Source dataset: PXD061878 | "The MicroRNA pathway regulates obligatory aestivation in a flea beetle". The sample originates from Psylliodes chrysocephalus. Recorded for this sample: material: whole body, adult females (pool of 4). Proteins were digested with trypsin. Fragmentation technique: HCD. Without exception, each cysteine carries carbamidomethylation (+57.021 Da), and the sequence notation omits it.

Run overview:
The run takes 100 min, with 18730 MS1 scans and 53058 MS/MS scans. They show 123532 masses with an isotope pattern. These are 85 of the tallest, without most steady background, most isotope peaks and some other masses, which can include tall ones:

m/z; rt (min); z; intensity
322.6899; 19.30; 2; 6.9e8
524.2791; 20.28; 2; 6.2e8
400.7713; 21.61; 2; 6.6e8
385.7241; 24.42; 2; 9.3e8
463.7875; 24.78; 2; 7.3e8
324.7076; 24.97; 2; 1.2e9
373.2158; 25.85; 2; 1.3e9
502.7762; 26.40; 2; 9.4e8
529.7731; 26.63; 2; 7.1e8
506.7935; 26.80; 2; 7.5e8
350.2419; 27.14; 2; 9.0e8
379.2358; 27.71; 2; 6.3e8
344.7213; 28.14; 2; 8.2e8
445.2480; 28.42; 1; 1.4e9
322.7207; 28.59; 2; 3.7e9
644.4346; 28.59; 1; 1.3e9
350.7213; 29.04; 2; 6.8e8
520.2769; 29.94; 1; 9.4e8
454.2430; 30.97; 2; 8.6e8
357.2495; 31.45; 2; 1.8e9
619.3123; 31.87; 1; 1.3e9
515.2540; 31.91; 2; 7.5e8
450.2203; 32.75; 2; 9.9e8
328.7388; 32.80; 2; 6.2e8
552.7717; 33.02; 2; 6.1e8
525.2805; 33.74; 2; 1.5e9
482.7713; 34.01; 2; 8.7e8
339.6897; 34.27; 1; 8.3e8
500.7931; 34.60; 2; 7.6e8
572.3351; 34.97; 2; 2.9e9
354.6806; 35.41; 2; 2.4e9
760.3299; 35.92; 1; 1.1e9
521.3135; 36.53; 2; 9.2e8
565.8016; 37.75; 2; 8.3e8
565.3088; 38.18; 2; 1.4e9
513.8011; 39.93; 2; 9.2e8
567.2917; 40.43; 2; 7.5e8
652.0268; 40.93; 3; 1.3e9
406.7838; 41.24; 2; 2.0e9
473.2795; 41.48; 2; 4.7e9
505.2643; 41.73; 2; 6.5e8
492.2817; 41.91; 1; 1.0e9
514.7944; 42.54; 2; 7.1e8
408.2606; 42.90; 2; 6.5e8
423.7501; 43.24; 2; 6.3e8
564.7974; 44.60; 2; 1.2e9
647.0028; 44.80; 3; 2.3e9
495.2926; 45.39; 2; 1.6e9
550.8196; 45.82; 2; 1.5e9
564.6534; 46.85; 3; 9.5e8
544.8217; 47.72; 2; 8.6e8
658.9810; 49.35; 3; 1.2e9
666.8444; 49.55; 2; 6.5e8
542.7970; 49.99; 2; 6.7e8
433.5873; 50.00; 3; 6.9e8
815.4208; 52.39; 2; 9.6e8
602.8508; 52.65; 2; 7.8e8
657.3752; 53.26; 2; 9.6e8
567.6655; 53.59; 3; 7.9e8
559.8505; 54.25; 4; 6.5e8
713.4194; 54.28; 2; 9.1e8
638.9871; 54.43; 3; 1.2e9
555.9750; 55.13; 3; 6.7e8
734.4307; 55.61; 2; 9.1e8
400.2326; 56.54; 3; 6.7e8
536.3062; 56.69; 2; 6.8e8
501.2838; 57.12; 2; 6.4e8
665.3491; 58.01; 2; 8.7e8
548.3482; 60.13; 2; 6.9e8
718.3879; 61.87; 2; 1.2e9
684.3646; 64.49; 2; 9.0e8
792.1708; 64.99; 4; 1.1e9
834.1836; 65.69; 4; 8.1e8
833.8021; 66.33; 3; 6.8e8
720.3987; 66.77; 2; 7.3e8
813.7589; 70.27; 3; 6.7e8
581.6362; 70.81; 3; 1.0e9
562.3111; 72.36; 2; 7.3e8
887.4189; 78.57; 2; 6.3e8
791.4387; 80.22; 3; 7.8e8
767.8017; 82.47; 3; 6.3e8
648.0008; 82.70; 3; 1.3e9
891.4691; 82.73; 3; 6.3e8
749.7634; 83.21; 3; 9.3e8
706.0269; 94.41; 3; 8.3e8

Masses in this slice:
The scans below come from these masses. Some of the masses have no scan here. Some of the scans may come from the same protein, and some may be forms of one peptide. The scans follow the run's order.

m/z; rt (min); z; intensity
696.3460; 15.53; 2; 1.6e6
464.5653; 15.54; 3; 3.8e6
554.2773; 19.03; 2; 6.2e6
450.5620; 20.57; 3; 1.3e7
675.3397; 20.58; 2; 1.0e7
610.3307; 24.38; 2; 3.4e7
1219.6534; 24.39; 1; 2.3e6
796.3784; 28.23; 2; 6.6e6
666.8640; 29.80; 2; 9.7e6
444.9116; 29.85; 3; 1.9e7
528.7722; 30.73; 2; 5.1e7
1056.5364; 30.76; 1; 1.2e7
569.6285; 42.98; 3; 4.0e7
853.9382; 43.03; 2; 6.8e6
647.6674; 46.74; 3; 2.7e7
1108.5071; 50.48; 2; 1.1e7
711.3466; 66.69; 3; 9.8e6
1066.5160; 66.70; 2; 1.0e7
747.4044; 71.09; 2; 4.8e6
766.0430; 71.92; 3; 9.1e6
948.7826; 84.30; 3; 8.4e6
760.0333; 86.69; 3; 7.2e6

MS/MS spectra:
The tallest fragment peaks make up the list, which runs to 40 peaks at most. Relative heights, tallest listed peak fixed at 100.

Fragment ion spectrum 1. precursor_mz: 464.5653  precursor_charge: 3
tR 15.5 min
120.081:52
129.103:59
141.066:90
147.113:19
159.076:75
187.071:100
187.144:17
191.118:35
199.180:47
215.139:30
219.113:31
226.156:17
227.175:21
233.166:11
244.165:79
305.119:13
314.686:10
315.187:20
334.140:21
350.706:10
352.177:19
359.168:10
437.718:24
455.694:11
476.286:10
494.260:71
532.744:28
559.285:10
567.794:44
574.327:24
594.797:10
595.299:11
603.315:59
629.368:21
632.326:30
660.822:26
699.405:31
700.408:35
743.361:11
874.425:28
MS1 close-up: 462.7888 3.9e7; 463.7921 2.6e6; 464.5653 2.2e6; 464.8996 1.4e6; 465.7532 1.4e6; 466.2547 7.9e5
Identified fragments: 147.113 y1 +K; 244.165 y2 +P; 191.118 y3++ +H; 632.326 y5 +HN; 874.425 y7 +NQ; 437.718 y7++; 494.260 y8++ +L; 567.794 y9++ +F; 603.315 y10++ +A; 660.822 y11++ +D; 187.071 b2 +AD; 129.103 y1-H2O; 226.156 y2-H2O; 743.361 y6-NH3; 559.285 y9-NH3++; 594.797 y10-NH3++; 159.076 a2; 219.113 internal AF; 334.140 internal DAF; 120.081 imm. F; 595.299 y10-NH3++ 13C
Peptide: ADAFLNQHNHPK
P(correct): 0.99
Protein: Gelsolin-like domain-containing protein (PSYICH_LOCUS4368, A0A9P0G7W8)

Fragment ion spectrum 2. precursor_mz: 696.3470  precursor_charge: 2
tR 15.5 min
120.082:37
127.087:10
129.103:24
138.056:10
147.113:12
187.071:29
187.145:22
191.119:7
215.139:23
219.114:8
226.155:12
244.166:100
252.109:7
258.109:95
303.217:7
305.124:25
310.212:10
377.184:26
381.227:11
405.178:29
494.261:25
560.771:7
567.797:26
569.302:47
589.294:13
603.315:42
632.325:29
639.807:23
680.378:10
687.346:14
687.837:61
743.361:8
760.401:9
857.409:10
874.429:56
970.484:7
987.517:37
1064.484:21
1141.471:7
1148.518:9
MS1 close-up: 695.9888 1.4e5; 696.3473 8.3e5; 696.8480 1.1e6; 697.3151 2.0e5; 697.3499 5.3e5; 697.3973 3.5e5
The same neutral mass as scan 1, in a different charge state and at about the same time. Shared peaks include that scan's b2, y1, y2, y5, y7, y8++, y9++ and y10++.
Identified fragments: 147.113 y1 +K; 244.166 y2 +P; 381.227 y3 +H; 632.325 y5 +HN; 874.429 y7 +NQ; 987.517 y8 +L; 494.261 y8++; 567.797 y9++ +F; 603.315 y10++ +A; 187.071 b2 +AD; 258.109 b3 +A; 405.178 b4 +F; 1148.518 b10; 129.103 y1-H2O; 226.155 y2-H2O; 743.361 y6-NH3; 857.409 y7-NH3; 970.484 y8-NH3; 377.184 a4; 687.346 precursor-H2O++; 687.837 precursor-NH3++; 191.119 internal AF-CO; 219.114 internal AF; 252.109 internal HN; 120.082 imm. F
Peptide: ADAFLNQHNHPK
P(correct): 0.99
Protein: Gelsolin-like domain-containing protein (PSYICH_LOCUS4368, A0A9P0G7W8)

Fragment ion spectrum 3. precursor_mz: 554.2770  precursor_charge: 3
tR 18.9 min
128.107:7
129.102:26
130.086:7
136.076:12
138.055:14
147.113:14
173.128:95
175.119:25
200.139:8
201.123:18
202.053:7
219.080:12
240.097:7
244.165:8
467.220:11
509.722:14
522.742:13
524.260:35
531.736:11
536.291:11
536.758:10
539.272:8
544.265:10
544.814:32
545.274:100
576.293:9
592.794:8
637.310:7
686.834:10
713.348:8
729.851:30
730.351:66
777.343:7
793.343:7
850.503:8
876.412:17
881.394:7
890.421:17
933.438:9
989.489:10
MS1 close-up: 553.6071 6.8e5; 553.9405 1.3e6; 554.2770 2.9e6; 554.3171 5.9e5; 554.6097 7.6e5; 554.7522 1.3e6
Identified fragments: 175.119 y1 +R; 576.293 y4 +CQI; 713.348 y5 +H; 876.412 y6 +Y; 989.489 y7 +L; 729.851 y12++; 201.123 b2 +SI; 173.128 a2; 136.076 imm. Y; 730.351 y12++ 13C
Peptide: SISSTGHLYHCQIR selected as M+2
P(correct): 0.90
Protein: Gelsolin-like domain-containing protein (PSYICH_LOCUS4368, A0A9P0G7W8)

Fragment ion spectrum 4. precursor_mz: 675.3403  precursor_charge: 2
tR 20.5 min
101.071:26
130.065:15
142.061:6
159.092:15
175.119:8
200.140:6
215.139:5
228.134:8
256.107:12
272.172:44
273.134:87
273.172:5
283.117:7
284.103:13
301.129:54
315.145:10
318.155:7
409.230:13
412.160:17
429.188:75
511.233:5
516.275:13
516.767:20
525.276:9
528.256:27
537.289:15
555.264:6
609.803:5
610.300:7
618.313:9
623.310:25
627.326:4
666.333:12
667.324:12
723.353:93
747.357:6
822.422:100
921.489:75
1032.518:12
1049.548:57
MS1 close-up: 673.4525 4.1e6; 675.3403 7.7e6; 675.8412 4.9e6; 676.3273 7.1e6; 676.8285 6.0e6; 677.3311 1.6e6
Identified fragments: 175.119 y1 +R; 272.172 y2 +P; 409.230 y3 +H; 537.289 y4 +Q; 666.333 y5 +E; 723.353 y6 +G; 822.422 y7 +V; 921.489 y8 +V; 1049.548 y9 +Q; 525.276 y9++; 618.313 y10++ +W; 301.129 b2 +NW; 429.188 b3 +Q; 528.256 b4 +V; 627.326 b5 +V; 1032.518 y9-NH3; 516.275 y9-H2O++; 516.767 y9-NH3++; 609.803 y10-NH3++; 283.117 b2-H2O; 284.103 b2-NH3; 412.160 b3-NH3; 511.233 b4-NH3; 610.300 b5-NH3; 667.324 b6-NH3; 273.134 a2; 200.140 internal QV-CO; 228.134 internal QV; 315.145 internal WQ; 101.071 imm. Q; 159.092 imm. W
Peptide: NWQVVGEQHPR
P(correct): 0.99
Protein: Gelsolin-like domain-containing protein (PSYICH_LOCUS4368, A0A9P0G7W8)

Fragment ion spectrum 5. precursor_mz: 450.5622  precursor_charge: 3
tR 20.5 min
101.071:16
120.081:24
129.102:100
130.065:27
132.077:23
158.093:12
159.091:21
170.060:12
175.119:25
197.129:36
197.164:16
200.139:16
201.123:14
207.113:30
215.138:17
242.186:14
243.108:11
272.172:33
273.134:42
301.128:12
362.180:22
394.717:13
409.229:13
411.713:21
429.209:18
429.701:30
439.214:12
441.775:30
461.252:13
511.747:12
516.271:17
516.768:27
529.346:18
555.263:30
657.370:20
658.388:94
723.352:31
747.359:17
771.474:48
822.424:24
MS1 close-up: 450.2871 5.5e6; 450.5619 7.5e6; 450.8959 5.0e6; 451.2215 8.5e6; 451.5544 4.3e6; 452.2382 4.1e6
Same neutral mass as scan 4, in a different charge state and at about the same time. Shared peaks include scan 4's b2, y1, y2, y3, y6 and y7.
Identified fragments: 175.119 y1 +R; 272.172 y2 +P; 409.229 y3 +H; 723.352 y6 +GEQ; 362.180 y6++; 822.424 y7 +V; 411.713 y7++; 461.252 y8++ +V; 301.128 b2 +NW; 158.093 y1-NH3; 516.271 y9-H2O++; 516.768 y9-NH3++; 273.134 a2; 101.071 imm. Q; 159.091 imm. W
Peptide: NWQVVGEQHPR
P(correct): 0.99
Protein: Gelsolin-like domain-containing protein (PSYICH_LOCUS4368, A0A9P0G7W8)

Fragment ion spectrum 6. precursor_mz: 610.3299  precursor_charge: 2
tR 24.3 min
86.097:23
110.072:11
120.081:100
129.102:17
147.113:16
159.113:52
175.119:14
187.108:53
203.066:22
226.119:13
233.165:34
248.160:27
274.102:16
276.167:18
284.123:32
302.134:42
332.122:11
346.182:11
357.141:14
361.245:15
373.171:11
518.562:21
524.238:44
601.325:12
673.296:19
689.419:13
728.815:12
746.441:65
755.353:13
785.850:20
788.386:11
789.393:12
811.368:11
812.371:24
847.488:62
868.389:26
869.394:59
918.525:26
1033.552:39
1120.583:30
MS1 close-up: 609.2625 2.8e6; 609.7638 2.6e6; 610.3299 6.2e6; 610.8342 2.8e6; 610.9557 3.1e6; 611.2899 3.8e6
Identified fragments: 147.113 y1 +K; 248.160 y2 +T; 361.245 y3 +I; 689.419 y6 +SLQ; 746.441 y7 +G; 847.488 y8 +T; 918.525 y9 +A; 1033.552 y10 +D; 1120.583 y11 +S; 187.108 b2 +VS; 302.134 b3 +D; 373.171 b4 +A; 129.102 y1-H2O; 284.123 b3-H2O; 159.113 a2; 601.325 precursor-H2O++; 203.066 internal SD; 274.102 internal SDA; 86.097 imm. L/I
Peptide: VSDATGSLQITK
P(correct): 0.99
Protein: Gelsolin-like domain-containing protein (PSYICH_LOCUS4368, A0A9P0G7W8)

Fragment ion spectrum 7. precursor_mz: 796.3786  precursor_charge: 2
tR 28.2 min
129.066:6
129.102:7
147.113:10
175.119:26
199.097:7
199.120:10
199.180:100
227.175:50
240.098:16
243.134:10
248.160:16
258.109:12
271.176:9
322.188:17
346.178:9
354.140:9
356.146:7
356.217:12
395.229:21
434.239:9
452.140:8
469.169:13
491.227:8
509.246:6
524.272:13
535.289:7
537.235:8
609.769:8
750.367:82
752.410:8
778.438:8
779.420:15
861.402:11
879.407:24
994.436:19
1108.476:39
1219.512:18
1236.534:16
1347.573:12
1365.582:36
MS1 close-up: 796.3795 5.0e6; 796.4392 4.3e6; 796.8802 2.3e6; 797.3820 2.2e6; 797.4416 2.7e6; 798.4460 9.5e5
Identified fragments: 147.113 y1 +K; 248.160 y2 +T; 395.229 y3 +F; 524.272 y4 +E; 750.367 y6 +PE; 879.407 y7 +E; 994.436 y8 +D; 1108.476 y9 +N; 1236.534 y10 +Q; 1365.582 y11 +E; 227.175 b2 +II; 356.217 b3 +E; 129.102 y1-H2O; 861.402 y7-H2O; 1219.512 y10-NH3; 609.769 y10-H2O++; 1347.573 y11-H2O; 199.180 a2; 240.098 internal EQ-H2O; 243.134 internal IE; 258.109 internal EQ; 356.146 internal EPE
Peptide: IIEQNDEPEEFTK
P(correct): 0.99
Protein: Gelsolin-like domain-containing protein (PSYICH_LOCUS4368, A0A9P0G7W8)

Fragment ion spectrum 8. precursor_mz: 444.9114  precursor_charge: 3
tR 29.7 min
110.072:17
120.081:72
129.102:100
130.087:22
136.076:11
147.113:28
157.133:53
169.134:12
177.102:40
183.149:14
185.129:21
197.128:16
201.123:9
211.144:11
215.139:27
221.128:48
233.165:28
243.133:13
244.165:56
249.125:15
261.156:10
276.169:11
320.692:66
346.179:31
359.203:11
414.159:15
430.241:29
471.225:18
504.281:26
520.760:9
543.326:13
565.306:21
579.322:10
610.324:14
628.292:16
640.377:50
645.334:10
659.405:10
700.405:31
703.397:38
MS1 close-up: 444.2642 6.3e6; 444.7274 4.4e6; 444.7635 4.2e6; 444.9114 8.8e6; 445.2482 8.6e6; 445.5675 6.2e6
Identified fragments: 147.113 y1 +K; 244.165 y2 +P; 504.281 y4 +PY; 700.405 y6 +PV; 610.324 y10++; 243.133 b2 +IE; 129.102 y1-H2O; 130.087 y1-NH3; 215.139 a2; 120.081 imm. F; 136.076 imm. Y
Peptide: IEDFKPVPYPK
P(correct): 0.99
Protein: Gelsolin-like domain-containing protein (PSYICH_LOCUS4368, A0A9P0G7W8)
Probably co-isolated: TFPLAPSR (2+), giving 249.125 b2; 359.203 y3; 430.241 y4; 543.326 y5; 640.377 y6

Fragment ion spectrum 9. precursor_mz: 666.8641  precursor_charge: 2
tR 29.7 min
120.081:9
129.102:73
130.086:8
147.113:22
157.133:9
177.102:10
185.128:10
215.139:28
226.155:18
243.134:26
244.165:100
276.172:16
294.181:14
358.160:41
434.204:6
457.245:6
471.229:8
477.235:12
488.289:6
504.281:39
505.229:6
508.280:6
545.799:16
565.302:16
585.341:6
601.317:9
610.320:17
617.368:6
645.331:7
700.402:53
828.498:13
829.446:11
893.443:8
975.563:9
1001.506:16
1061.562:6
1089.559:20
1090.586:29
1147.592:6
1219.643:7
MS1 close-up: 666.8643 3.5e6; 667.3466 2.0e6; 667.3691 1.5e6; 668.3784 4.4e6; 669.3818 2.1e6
Same neutral mass as scan 8, at another charge and at about the same time. The peaks in common include scan 8's b2, y1, y2, y4, y6 and y10++.
Identified fragments: 147.113 y1 +K; 244.165 y2 +P; 504.281 y4 +PY; 700.402 y6 +PV; 828.498 y7 +K; 975.563 y8 +F; 488.289 y8++; 1090.586 y9 +D; 545.799 y9++; 1219.643 y10 +E; 610.320 y10++; 243.134 b2 +IE; 358.160 b3 +D; 505.229 b4 +F; 829.446 b7 +KPV; 1089.559 b9 +PY; 129.102 y1-H2O; 130.086 y1-NH3; 226.155 y2-H2O; 601.317 y10-H2O++; 215.139 a2; 477.235 a4; 1061.562 a9; 276.172 internal FK; 294.181 internal PVP; 457.245 internal PVPY; 120.081 imm. F
Peptide: IEDFKPVPYPK
P(correct): 0.99
Protein: Gelsolin-like domain-containing protein (PSYICH_LOCUS4368, A0A9P0G7W8)

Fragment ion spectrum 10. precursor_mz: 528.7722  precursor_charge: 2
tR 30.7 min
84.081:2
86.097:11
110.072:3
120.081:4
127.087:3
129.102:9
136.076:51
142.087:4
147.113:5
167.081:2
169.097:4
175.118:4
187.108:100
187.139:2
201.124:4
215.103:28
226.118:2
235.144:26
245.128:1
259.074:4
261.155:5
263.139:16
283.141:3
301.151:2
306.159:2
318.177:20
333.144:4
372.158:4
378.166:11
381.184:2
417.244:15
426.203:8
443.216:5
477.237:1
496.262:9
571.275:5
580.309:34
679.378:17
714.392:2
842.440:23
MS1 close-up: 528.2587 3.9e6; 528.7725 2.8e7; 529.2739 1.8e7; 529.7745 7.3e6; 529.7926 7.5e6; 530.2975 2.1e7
Identified fragments: 147.113 y1 +K; 261.155 y2 +N; 318.177 y3 +G; 417.244 y4 +V; 580.309 y5 +Y; 679.378 y6 +V; 842.440 y7 +Y; 215.103 b2 +DV; 378.166 b3 +Y; 477.237 b4 +V; 129.102 y1-H2O; 301.151 y3-NH3; 187.108 a2; 235.144 internal VY-CO; 263.139 internal VY; 426.203 internal YVY; 84.081 imm. K-NH3; 136.076 imm. Y
Peptide: DVYVYVGNK
P(correct): 0.99
Protein: Gelsolin-like domain-containing protein (PSYICH_LOCUS4368, A0A9P0G7W8)

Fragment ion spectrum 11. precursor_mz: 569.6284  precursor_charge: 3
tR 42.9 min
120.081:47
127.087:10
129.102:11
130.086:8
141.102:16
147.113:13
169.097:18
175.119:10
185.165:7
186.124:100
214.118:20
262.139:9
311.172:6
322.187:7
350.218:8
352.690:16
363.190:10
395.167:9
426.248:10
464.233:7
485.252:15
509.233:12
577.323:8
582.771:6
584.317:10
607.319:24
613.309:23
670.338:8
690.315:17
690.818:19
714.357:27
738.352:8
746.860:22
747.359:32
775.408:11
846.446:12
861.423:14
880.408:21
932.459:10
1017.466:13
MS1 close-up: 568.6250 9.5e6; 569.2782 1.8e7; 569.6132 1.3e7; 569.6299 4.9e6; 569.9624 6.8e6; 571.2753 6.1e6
Identified fragments: 175.119 y1 +R; 322.187 y2 +F; 485.252 y3 +Y; 613.309 y4 +Q; 714.357 y5 +T; 861.423 y6 +F; 932.459 y7 +A; 350.218 b3 +IVH; 607.319 b6 +GAE; 352.690 b7++ +P; 775.408 b8 +A; 846.446 b9 +A; 185.165 a2; 395.167 internal HGAE; 120.081 imm. F
Peptide: IVHGAEPAAFTQYFR
P(correct): 0.99
Protein: Gelsolin-like domain-containing protein (PSYICH_LOCUS4368, A0A9P0G7W8)
Probably co-isolated: NVLTNFHGMDLTTDK (3+), giving 147.113 y1; 214.118 b2; 262.139 y2; 363.190 y3; 464.233 y4; 880.408 y8; 1017.466 y9

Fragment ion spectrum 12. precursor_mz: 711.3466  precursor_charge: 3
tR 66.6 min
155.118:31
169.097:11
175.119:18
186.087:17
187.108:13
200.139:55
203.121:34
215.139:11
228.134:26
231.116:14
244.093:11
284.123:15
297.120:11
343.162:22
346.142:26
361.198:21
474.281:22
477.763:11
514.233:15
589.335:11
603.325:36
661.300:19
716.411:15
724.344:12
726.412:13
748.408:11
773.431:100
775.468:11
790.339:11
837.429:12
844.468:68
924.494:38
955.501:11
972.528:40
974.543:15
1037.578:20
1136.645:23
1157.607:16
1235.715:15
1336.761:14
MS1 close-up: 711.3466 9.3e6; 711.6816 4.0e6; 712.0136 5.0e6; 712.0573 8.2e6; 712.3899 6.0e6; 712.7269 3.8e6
Identified fragments: 175.119 y1 +R; 361.198 y2 +W; 474.281 y3 +I; 603.325 y4 +E; 716.411 y5 +L; 773.431 y6 +G; 844.468 y7 +A; 972.528 y8 +Q; 1157.607 y10 +GQ; 231.116 b2 +VM; 346.142 b3 +D; 514.233 b5 +PA; 661.300 b6 +F; 790.339 b7 +E; 955.501 y8-NH3; 477.763 y8-H2O++; 203.121 a2; 169.097 internal PA; 186.087 internal NA; 244.093 internal EN; 284.123 internal DPA
Peptide: VMDPAFENAGQQAGLEIWR
P(correct): 0.99
Protein: Gelsolin-like domain-containing protein (PSYICH_LOCUS4368, A0A9P0G7W8)

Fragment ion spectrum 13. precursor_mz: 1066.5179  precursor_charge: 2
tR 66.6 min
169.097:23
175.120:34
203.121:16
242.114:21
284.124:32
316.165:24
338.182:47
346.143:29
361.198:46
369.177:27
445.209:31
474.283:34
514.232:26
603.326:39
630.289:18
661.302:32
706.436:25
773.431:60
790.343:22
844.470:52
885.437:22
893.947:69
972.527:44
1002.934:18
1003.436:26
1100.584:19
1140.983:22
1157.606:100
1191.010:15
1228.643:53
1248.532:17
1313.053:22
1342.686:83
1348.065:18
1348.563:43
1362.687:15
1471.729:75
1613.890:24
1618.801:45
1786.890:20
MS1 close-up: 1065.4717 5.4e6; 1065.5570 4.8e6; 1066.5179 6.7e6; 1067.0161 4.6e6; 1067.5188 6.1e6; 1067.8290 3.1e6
Same neutral mass as scan 12, at another charge and at about the same time. Recurring here: scan 12's y1, y2, y3, y4, y6, y7, y8 and y10.
Identified fragments: 175.120 y1 +R; 361.198 y2 +W; 474.283 y3 +I; 603.326 y4 +E; 773.431 y6 +GL; 844.470 y7 +A; 972.527 y8 +Q; 1100.584 y9 +Q; 1157.606 y10 +G; 1228.643 y11 +A; 1342.686 y12 +N; 1471.729 y13 +E; 1618.801 y14 +F; 1786.890 y16 +PA; 893.947 y16++; 346.143 b3 +VMD; 514.232 b5 +PA; 661.302 b6 +F; 790.343 b7 +E; 885.437 y16-NH3++; 203.121 a2; 169.097 internal PA; 284.124 internal DPA; 316.165 internal PAF; 445.209 internal PAFE; 630.289 internal PAFENA
Peptide: VMDPAFENAGQQAGLEIWR
P(correct): 0.99
Protein: Gelsolin-like domain-containing protein (PSYICH_LOCUS4368, A0A9P0G7W8)

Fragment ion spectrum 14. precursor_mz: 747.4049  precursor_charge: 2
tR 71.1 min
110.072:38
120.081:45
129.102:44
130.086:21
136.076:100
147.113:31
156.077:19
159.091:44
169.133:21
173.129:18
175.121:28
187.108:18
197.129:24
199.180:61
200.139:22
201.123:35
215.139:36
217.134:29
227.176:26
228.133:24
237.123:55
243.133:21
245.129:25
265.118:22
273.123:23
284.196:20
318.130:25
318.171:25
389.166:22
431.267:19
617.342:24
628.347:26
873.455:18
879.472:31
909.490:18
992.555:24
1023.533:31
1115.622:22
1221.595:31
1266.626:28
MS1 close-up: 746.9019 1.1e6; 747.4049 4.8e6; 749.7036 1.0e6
Identified fragments: 147.113 y1 +K; 617.342 y5; 879.472 y7 +YV; 992.555 y8 +L; 318.130 b3 +TTD; 389.166 b4 +A; 129.102 y1-H2O; 130.086 y1-NH3; 136.076 imm. Y; 159.091 imm. W
Peptide: TTDALLYVWIGNK
P(correct): 0.99
Protein: Gelsolin-like domain-containing protein (PSYICH_LOCUS4368, A0A9P0G7W8)

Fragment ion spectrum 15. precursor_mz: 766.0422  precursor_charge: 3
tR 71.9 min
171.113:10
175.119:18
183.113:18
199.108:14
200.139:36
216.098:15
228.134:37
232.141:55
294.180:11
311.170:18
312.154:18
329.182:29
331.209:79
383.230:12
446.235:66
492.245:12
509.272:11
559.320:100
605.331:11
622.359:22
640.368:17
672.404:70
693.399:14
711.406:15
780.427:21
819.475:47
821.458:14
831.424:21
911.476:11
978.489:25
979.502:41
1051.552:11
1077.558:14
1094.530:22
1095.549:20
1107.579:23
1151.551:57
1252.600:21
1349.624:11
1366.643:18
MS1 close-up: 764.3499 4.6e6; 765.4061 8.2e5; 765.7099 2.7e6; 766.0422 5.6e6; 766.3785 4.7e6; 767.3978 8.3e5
Identified fragments: 175.119 y1 +R; 232.141 y2 +G; 331.209 y3 +V; 446.235 y4 +D; 559.320 y5 +L; 672.404 y6 +I; 819.475 y7 +F; 979.502 y8 +C; 1094.530 y9 +D; 1151.551 y10 +G; 1252.600 y11 +T; 1366.643 y12 +N; 228.134 b2 +QV; 329.182 b3 +T; 640.368 b6 +PTI; 711.406 b7 +A; 1349.624 y12-NH3; 311.170 b3-H2O; 312.154 b3-NH3; 509.272 b5-H2O; 622.359 b6-H2O; 693.399 b7-H2O; 780.427 b8-H2O; 200.139 a2; 171.113 internal TP-CO; 199.108 internal TP; 216.098 internal NT; 383.230 internal PTIA
Peptide: QVTPTIASMNTGDCFILDVGR selected as M+1
P(correct): 0.99
Protein: Gelsolin-like domain-containing protein (PSYICH_LOCUS4368, A0A9P0G7W8)

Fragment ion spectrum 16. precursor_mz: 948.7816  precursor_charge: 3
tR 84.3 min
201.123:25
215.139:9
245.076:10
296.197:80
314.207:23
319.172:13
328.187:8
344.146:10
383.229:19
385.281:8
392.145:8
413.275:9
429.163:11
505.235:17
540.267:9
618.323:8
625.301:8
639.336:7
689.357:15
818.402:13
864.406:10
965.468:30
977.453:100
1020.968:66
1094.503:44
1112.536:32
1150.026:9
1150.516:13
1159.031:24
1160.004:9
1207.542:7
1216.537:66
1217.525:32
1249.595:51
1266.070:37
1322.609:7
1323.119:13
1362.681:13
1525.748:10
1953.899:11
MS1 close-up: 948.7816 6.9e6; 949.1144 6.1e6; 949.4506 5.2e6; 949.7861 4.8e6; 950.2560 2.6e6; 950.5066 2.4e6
Identified fragments: 319.172 y3 +GSR; 505.235 y5 +GE; 618.323 y6 +L; 689.357 y7 +A; 818.402 y8 +E; 965.468 y9 +F; 1112.536 y10 +F; 1249.595 y11 +H; 625.301 y11++; 1362.681 y12 +I; 1525.748 y13 +Y; 864.406 y15++ +SD; 1953.899 y17 +PE; 977.453 y17++; 1020.968 y18++ +S; 1094.503 y19++ +F; 1159.031 y20++ +E; 1216.537 y21++ +D; 1266.070 y22++ +V; 1322.609 y23++ +I; 201.123 b2 +VT; 314.207 b3 +I; 413.275 b4 +V; 1150.026 y20-H2O++; 1150.516 y20-NH3++; 1207.542 y21-H2O++; 296.197 b3-H2O; 639.336 b6-H2O; 385.281 a4; 215.139 internal TI; 245.076 internal DE; 328.187 internal IVD; 344.146 internal VDE; 392.145 internal DEF; 429.163 internal PESD; 1323.119 y23++ 13C
Peptide: VTIVDEFSPESDYIHFFEALGEGSR
P(correct): 0.99
Protein: Gelsolin-like domain-containing protein (PSYICH_LOCUS4368, A0A9P0G7W8)

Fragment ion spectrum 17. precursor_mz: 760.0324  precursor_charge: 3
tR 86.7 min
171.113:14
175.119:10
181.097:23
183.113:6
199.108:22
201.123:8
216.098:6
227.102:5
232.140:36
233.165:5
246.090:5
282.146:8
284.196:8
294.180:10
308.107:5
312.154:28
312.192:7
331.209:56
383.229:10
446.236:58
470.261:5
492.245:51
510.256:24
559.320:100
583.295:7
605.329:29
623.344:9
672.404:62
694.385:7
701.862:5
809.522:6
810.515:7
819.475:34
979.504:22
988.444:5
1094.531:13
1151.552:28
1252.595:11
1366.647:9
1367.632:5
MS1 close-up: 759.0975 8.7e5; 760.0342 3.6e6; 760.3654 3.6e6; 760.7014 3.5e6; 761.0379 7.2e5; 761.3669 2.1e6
Identified fragments: 175.119 y1 +R; 232.140 y2 +G; 331.209 y3 +V; 446.236 y4 +D; 559.320 y5 +L; 672.404 y6 +I; 819.475 y7 +F; 979.504 y8 +C; 1094.531 y9 +D; 1151.552 y10 +G; 1252.595 y11 +T; 1366.647 y12 +N; 312.154 b3 +[-17.0265]-QVT; 510.256 b5 +PT; 623.344 b6 +I; 492.245 b5-H2O; 605.329 b6-H2O; 183.113 a2; 171.113 internal TP-CO; 181.097 internal TP-H2O; 199.108 internal TP; 201.123 internal VT; 216.098 internal NT; 246.090 internal MN; 294.180 internal PTI-H2O; 308.107 internal CF; 312.192 internal PTI; 383.229 internal PTIA; 470.261 internal PTIAS
Peptide: [-17.0265]-QVTPTIASMNTGDCFILDVGR
P(correct): 0.99
Protein: Gelsolin-like domain-containing protein (PSYICH_LOCUS4368, A0A9P0G7W8)

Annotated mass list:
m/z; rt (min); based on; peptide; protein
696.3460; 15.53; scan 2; ADAFLNQHNHPK; Gelsolin-like domain-containing protein (A0A9P0G7W8)
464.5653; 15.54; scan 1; ADAFLNQHNHPK; Gelsolin-like domain-containing protein (A0A9P0G7W8)
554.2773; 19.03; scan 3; SISSTGHLYHCQIR selected as M+2; Gelsolin-like domain-containing protein (A0A9P0G7W8)
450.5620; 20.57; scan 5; NWQVVGEQHPR; Gelsolin-like domain-containing protein (A0A9P0G7W8)
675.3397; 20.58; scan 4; NWQVVGEQHPR; Gelsolin-like domain-containing protein (A0A9P0G7W8)
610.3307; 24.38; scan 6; VSDATGSLQITK; Gelsolin-like domain-containing protein (A0A9P0G7W8)
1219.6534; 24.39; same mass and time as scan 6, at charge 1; VSDATGSLQITK; Gelsolin-like domain-containing protein (A0A9P0G7W8)
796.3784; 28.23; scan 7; IIEQNDEPEEFTK; Gelsolin-like domain-containing protein (A0A9P0G7W8)
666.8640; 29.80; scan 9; IEDFKPVPYPK; Gelsolin-like domain-containing protein (A0A9P0G7W8)
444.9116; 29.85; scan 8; IEDFKPVPYPK; Gelsolin-like domain-containing protein (A0A9P0G7W8)
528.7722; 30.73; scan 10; DVYVYVGNK; Gelsolin-like domain-containing protein (A0A9P0G7W8)
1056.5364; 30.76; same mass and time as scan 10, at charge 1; DVYVYVGNK; Gelsolin-like domain-containing protein (A0A9P0G7W8)
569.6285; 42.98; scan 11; IVHGAEPAAFTQYFR; Gelsolin-like domain-containing protein (A0A9P0G7W8)
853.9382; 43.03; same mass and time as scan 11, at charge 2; IVHGAEPAAFTQYFR; Gelsolin-like domain-containing protein (A0A9P0G7W8)
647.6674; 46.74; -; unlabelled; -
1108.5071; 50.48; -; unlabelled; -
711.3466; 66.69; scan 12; VMDPAFENAGQQAGLEIWR; Gelsolin-like domain-containing protein (A0A9P0G7W8)
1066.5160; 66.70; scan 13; VMDPAFENAGQQAGLEIWR; Gelsolin-like domain-containing protein (A0A9P0G7W8)
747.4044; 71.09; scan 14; TTDALLYVWIGNK; Gelsolin-like domain-containing protein (A0A9P0G7W8)
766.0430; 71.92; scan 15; QVTPTIASMNTGDCFILDVGR selected as M+1; Gelsolin-like domain-containing protein (A0A9P0G7W8)
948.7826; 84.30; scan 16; VTIVDEFSPESDYIHFFEALGEGSR; Gelsolin-like domain-containing protein (A0A9P0G7W8)
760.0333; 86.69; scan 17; [-17.0265]-QVTPTIASMNTGDCFILDVGR; Gelsolin-like domain-containing protein (A0A9P0G7W8)

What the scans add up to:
- Scans 1, 2, 3, 4, 5, 6, 7, 8, 9, 10, 11, 12, 13, 14, 15, 16 and 17: 12 peptides of Gelsolin-like domain-containing protein (PSYICH_LOCUS4368, A0A9P0G7W8). These scans cover residues 60-89, 208-237, 264-288, 316-327, 348-360, 373-384, 391-416, 420-433 and 502-514 of its 539 residues.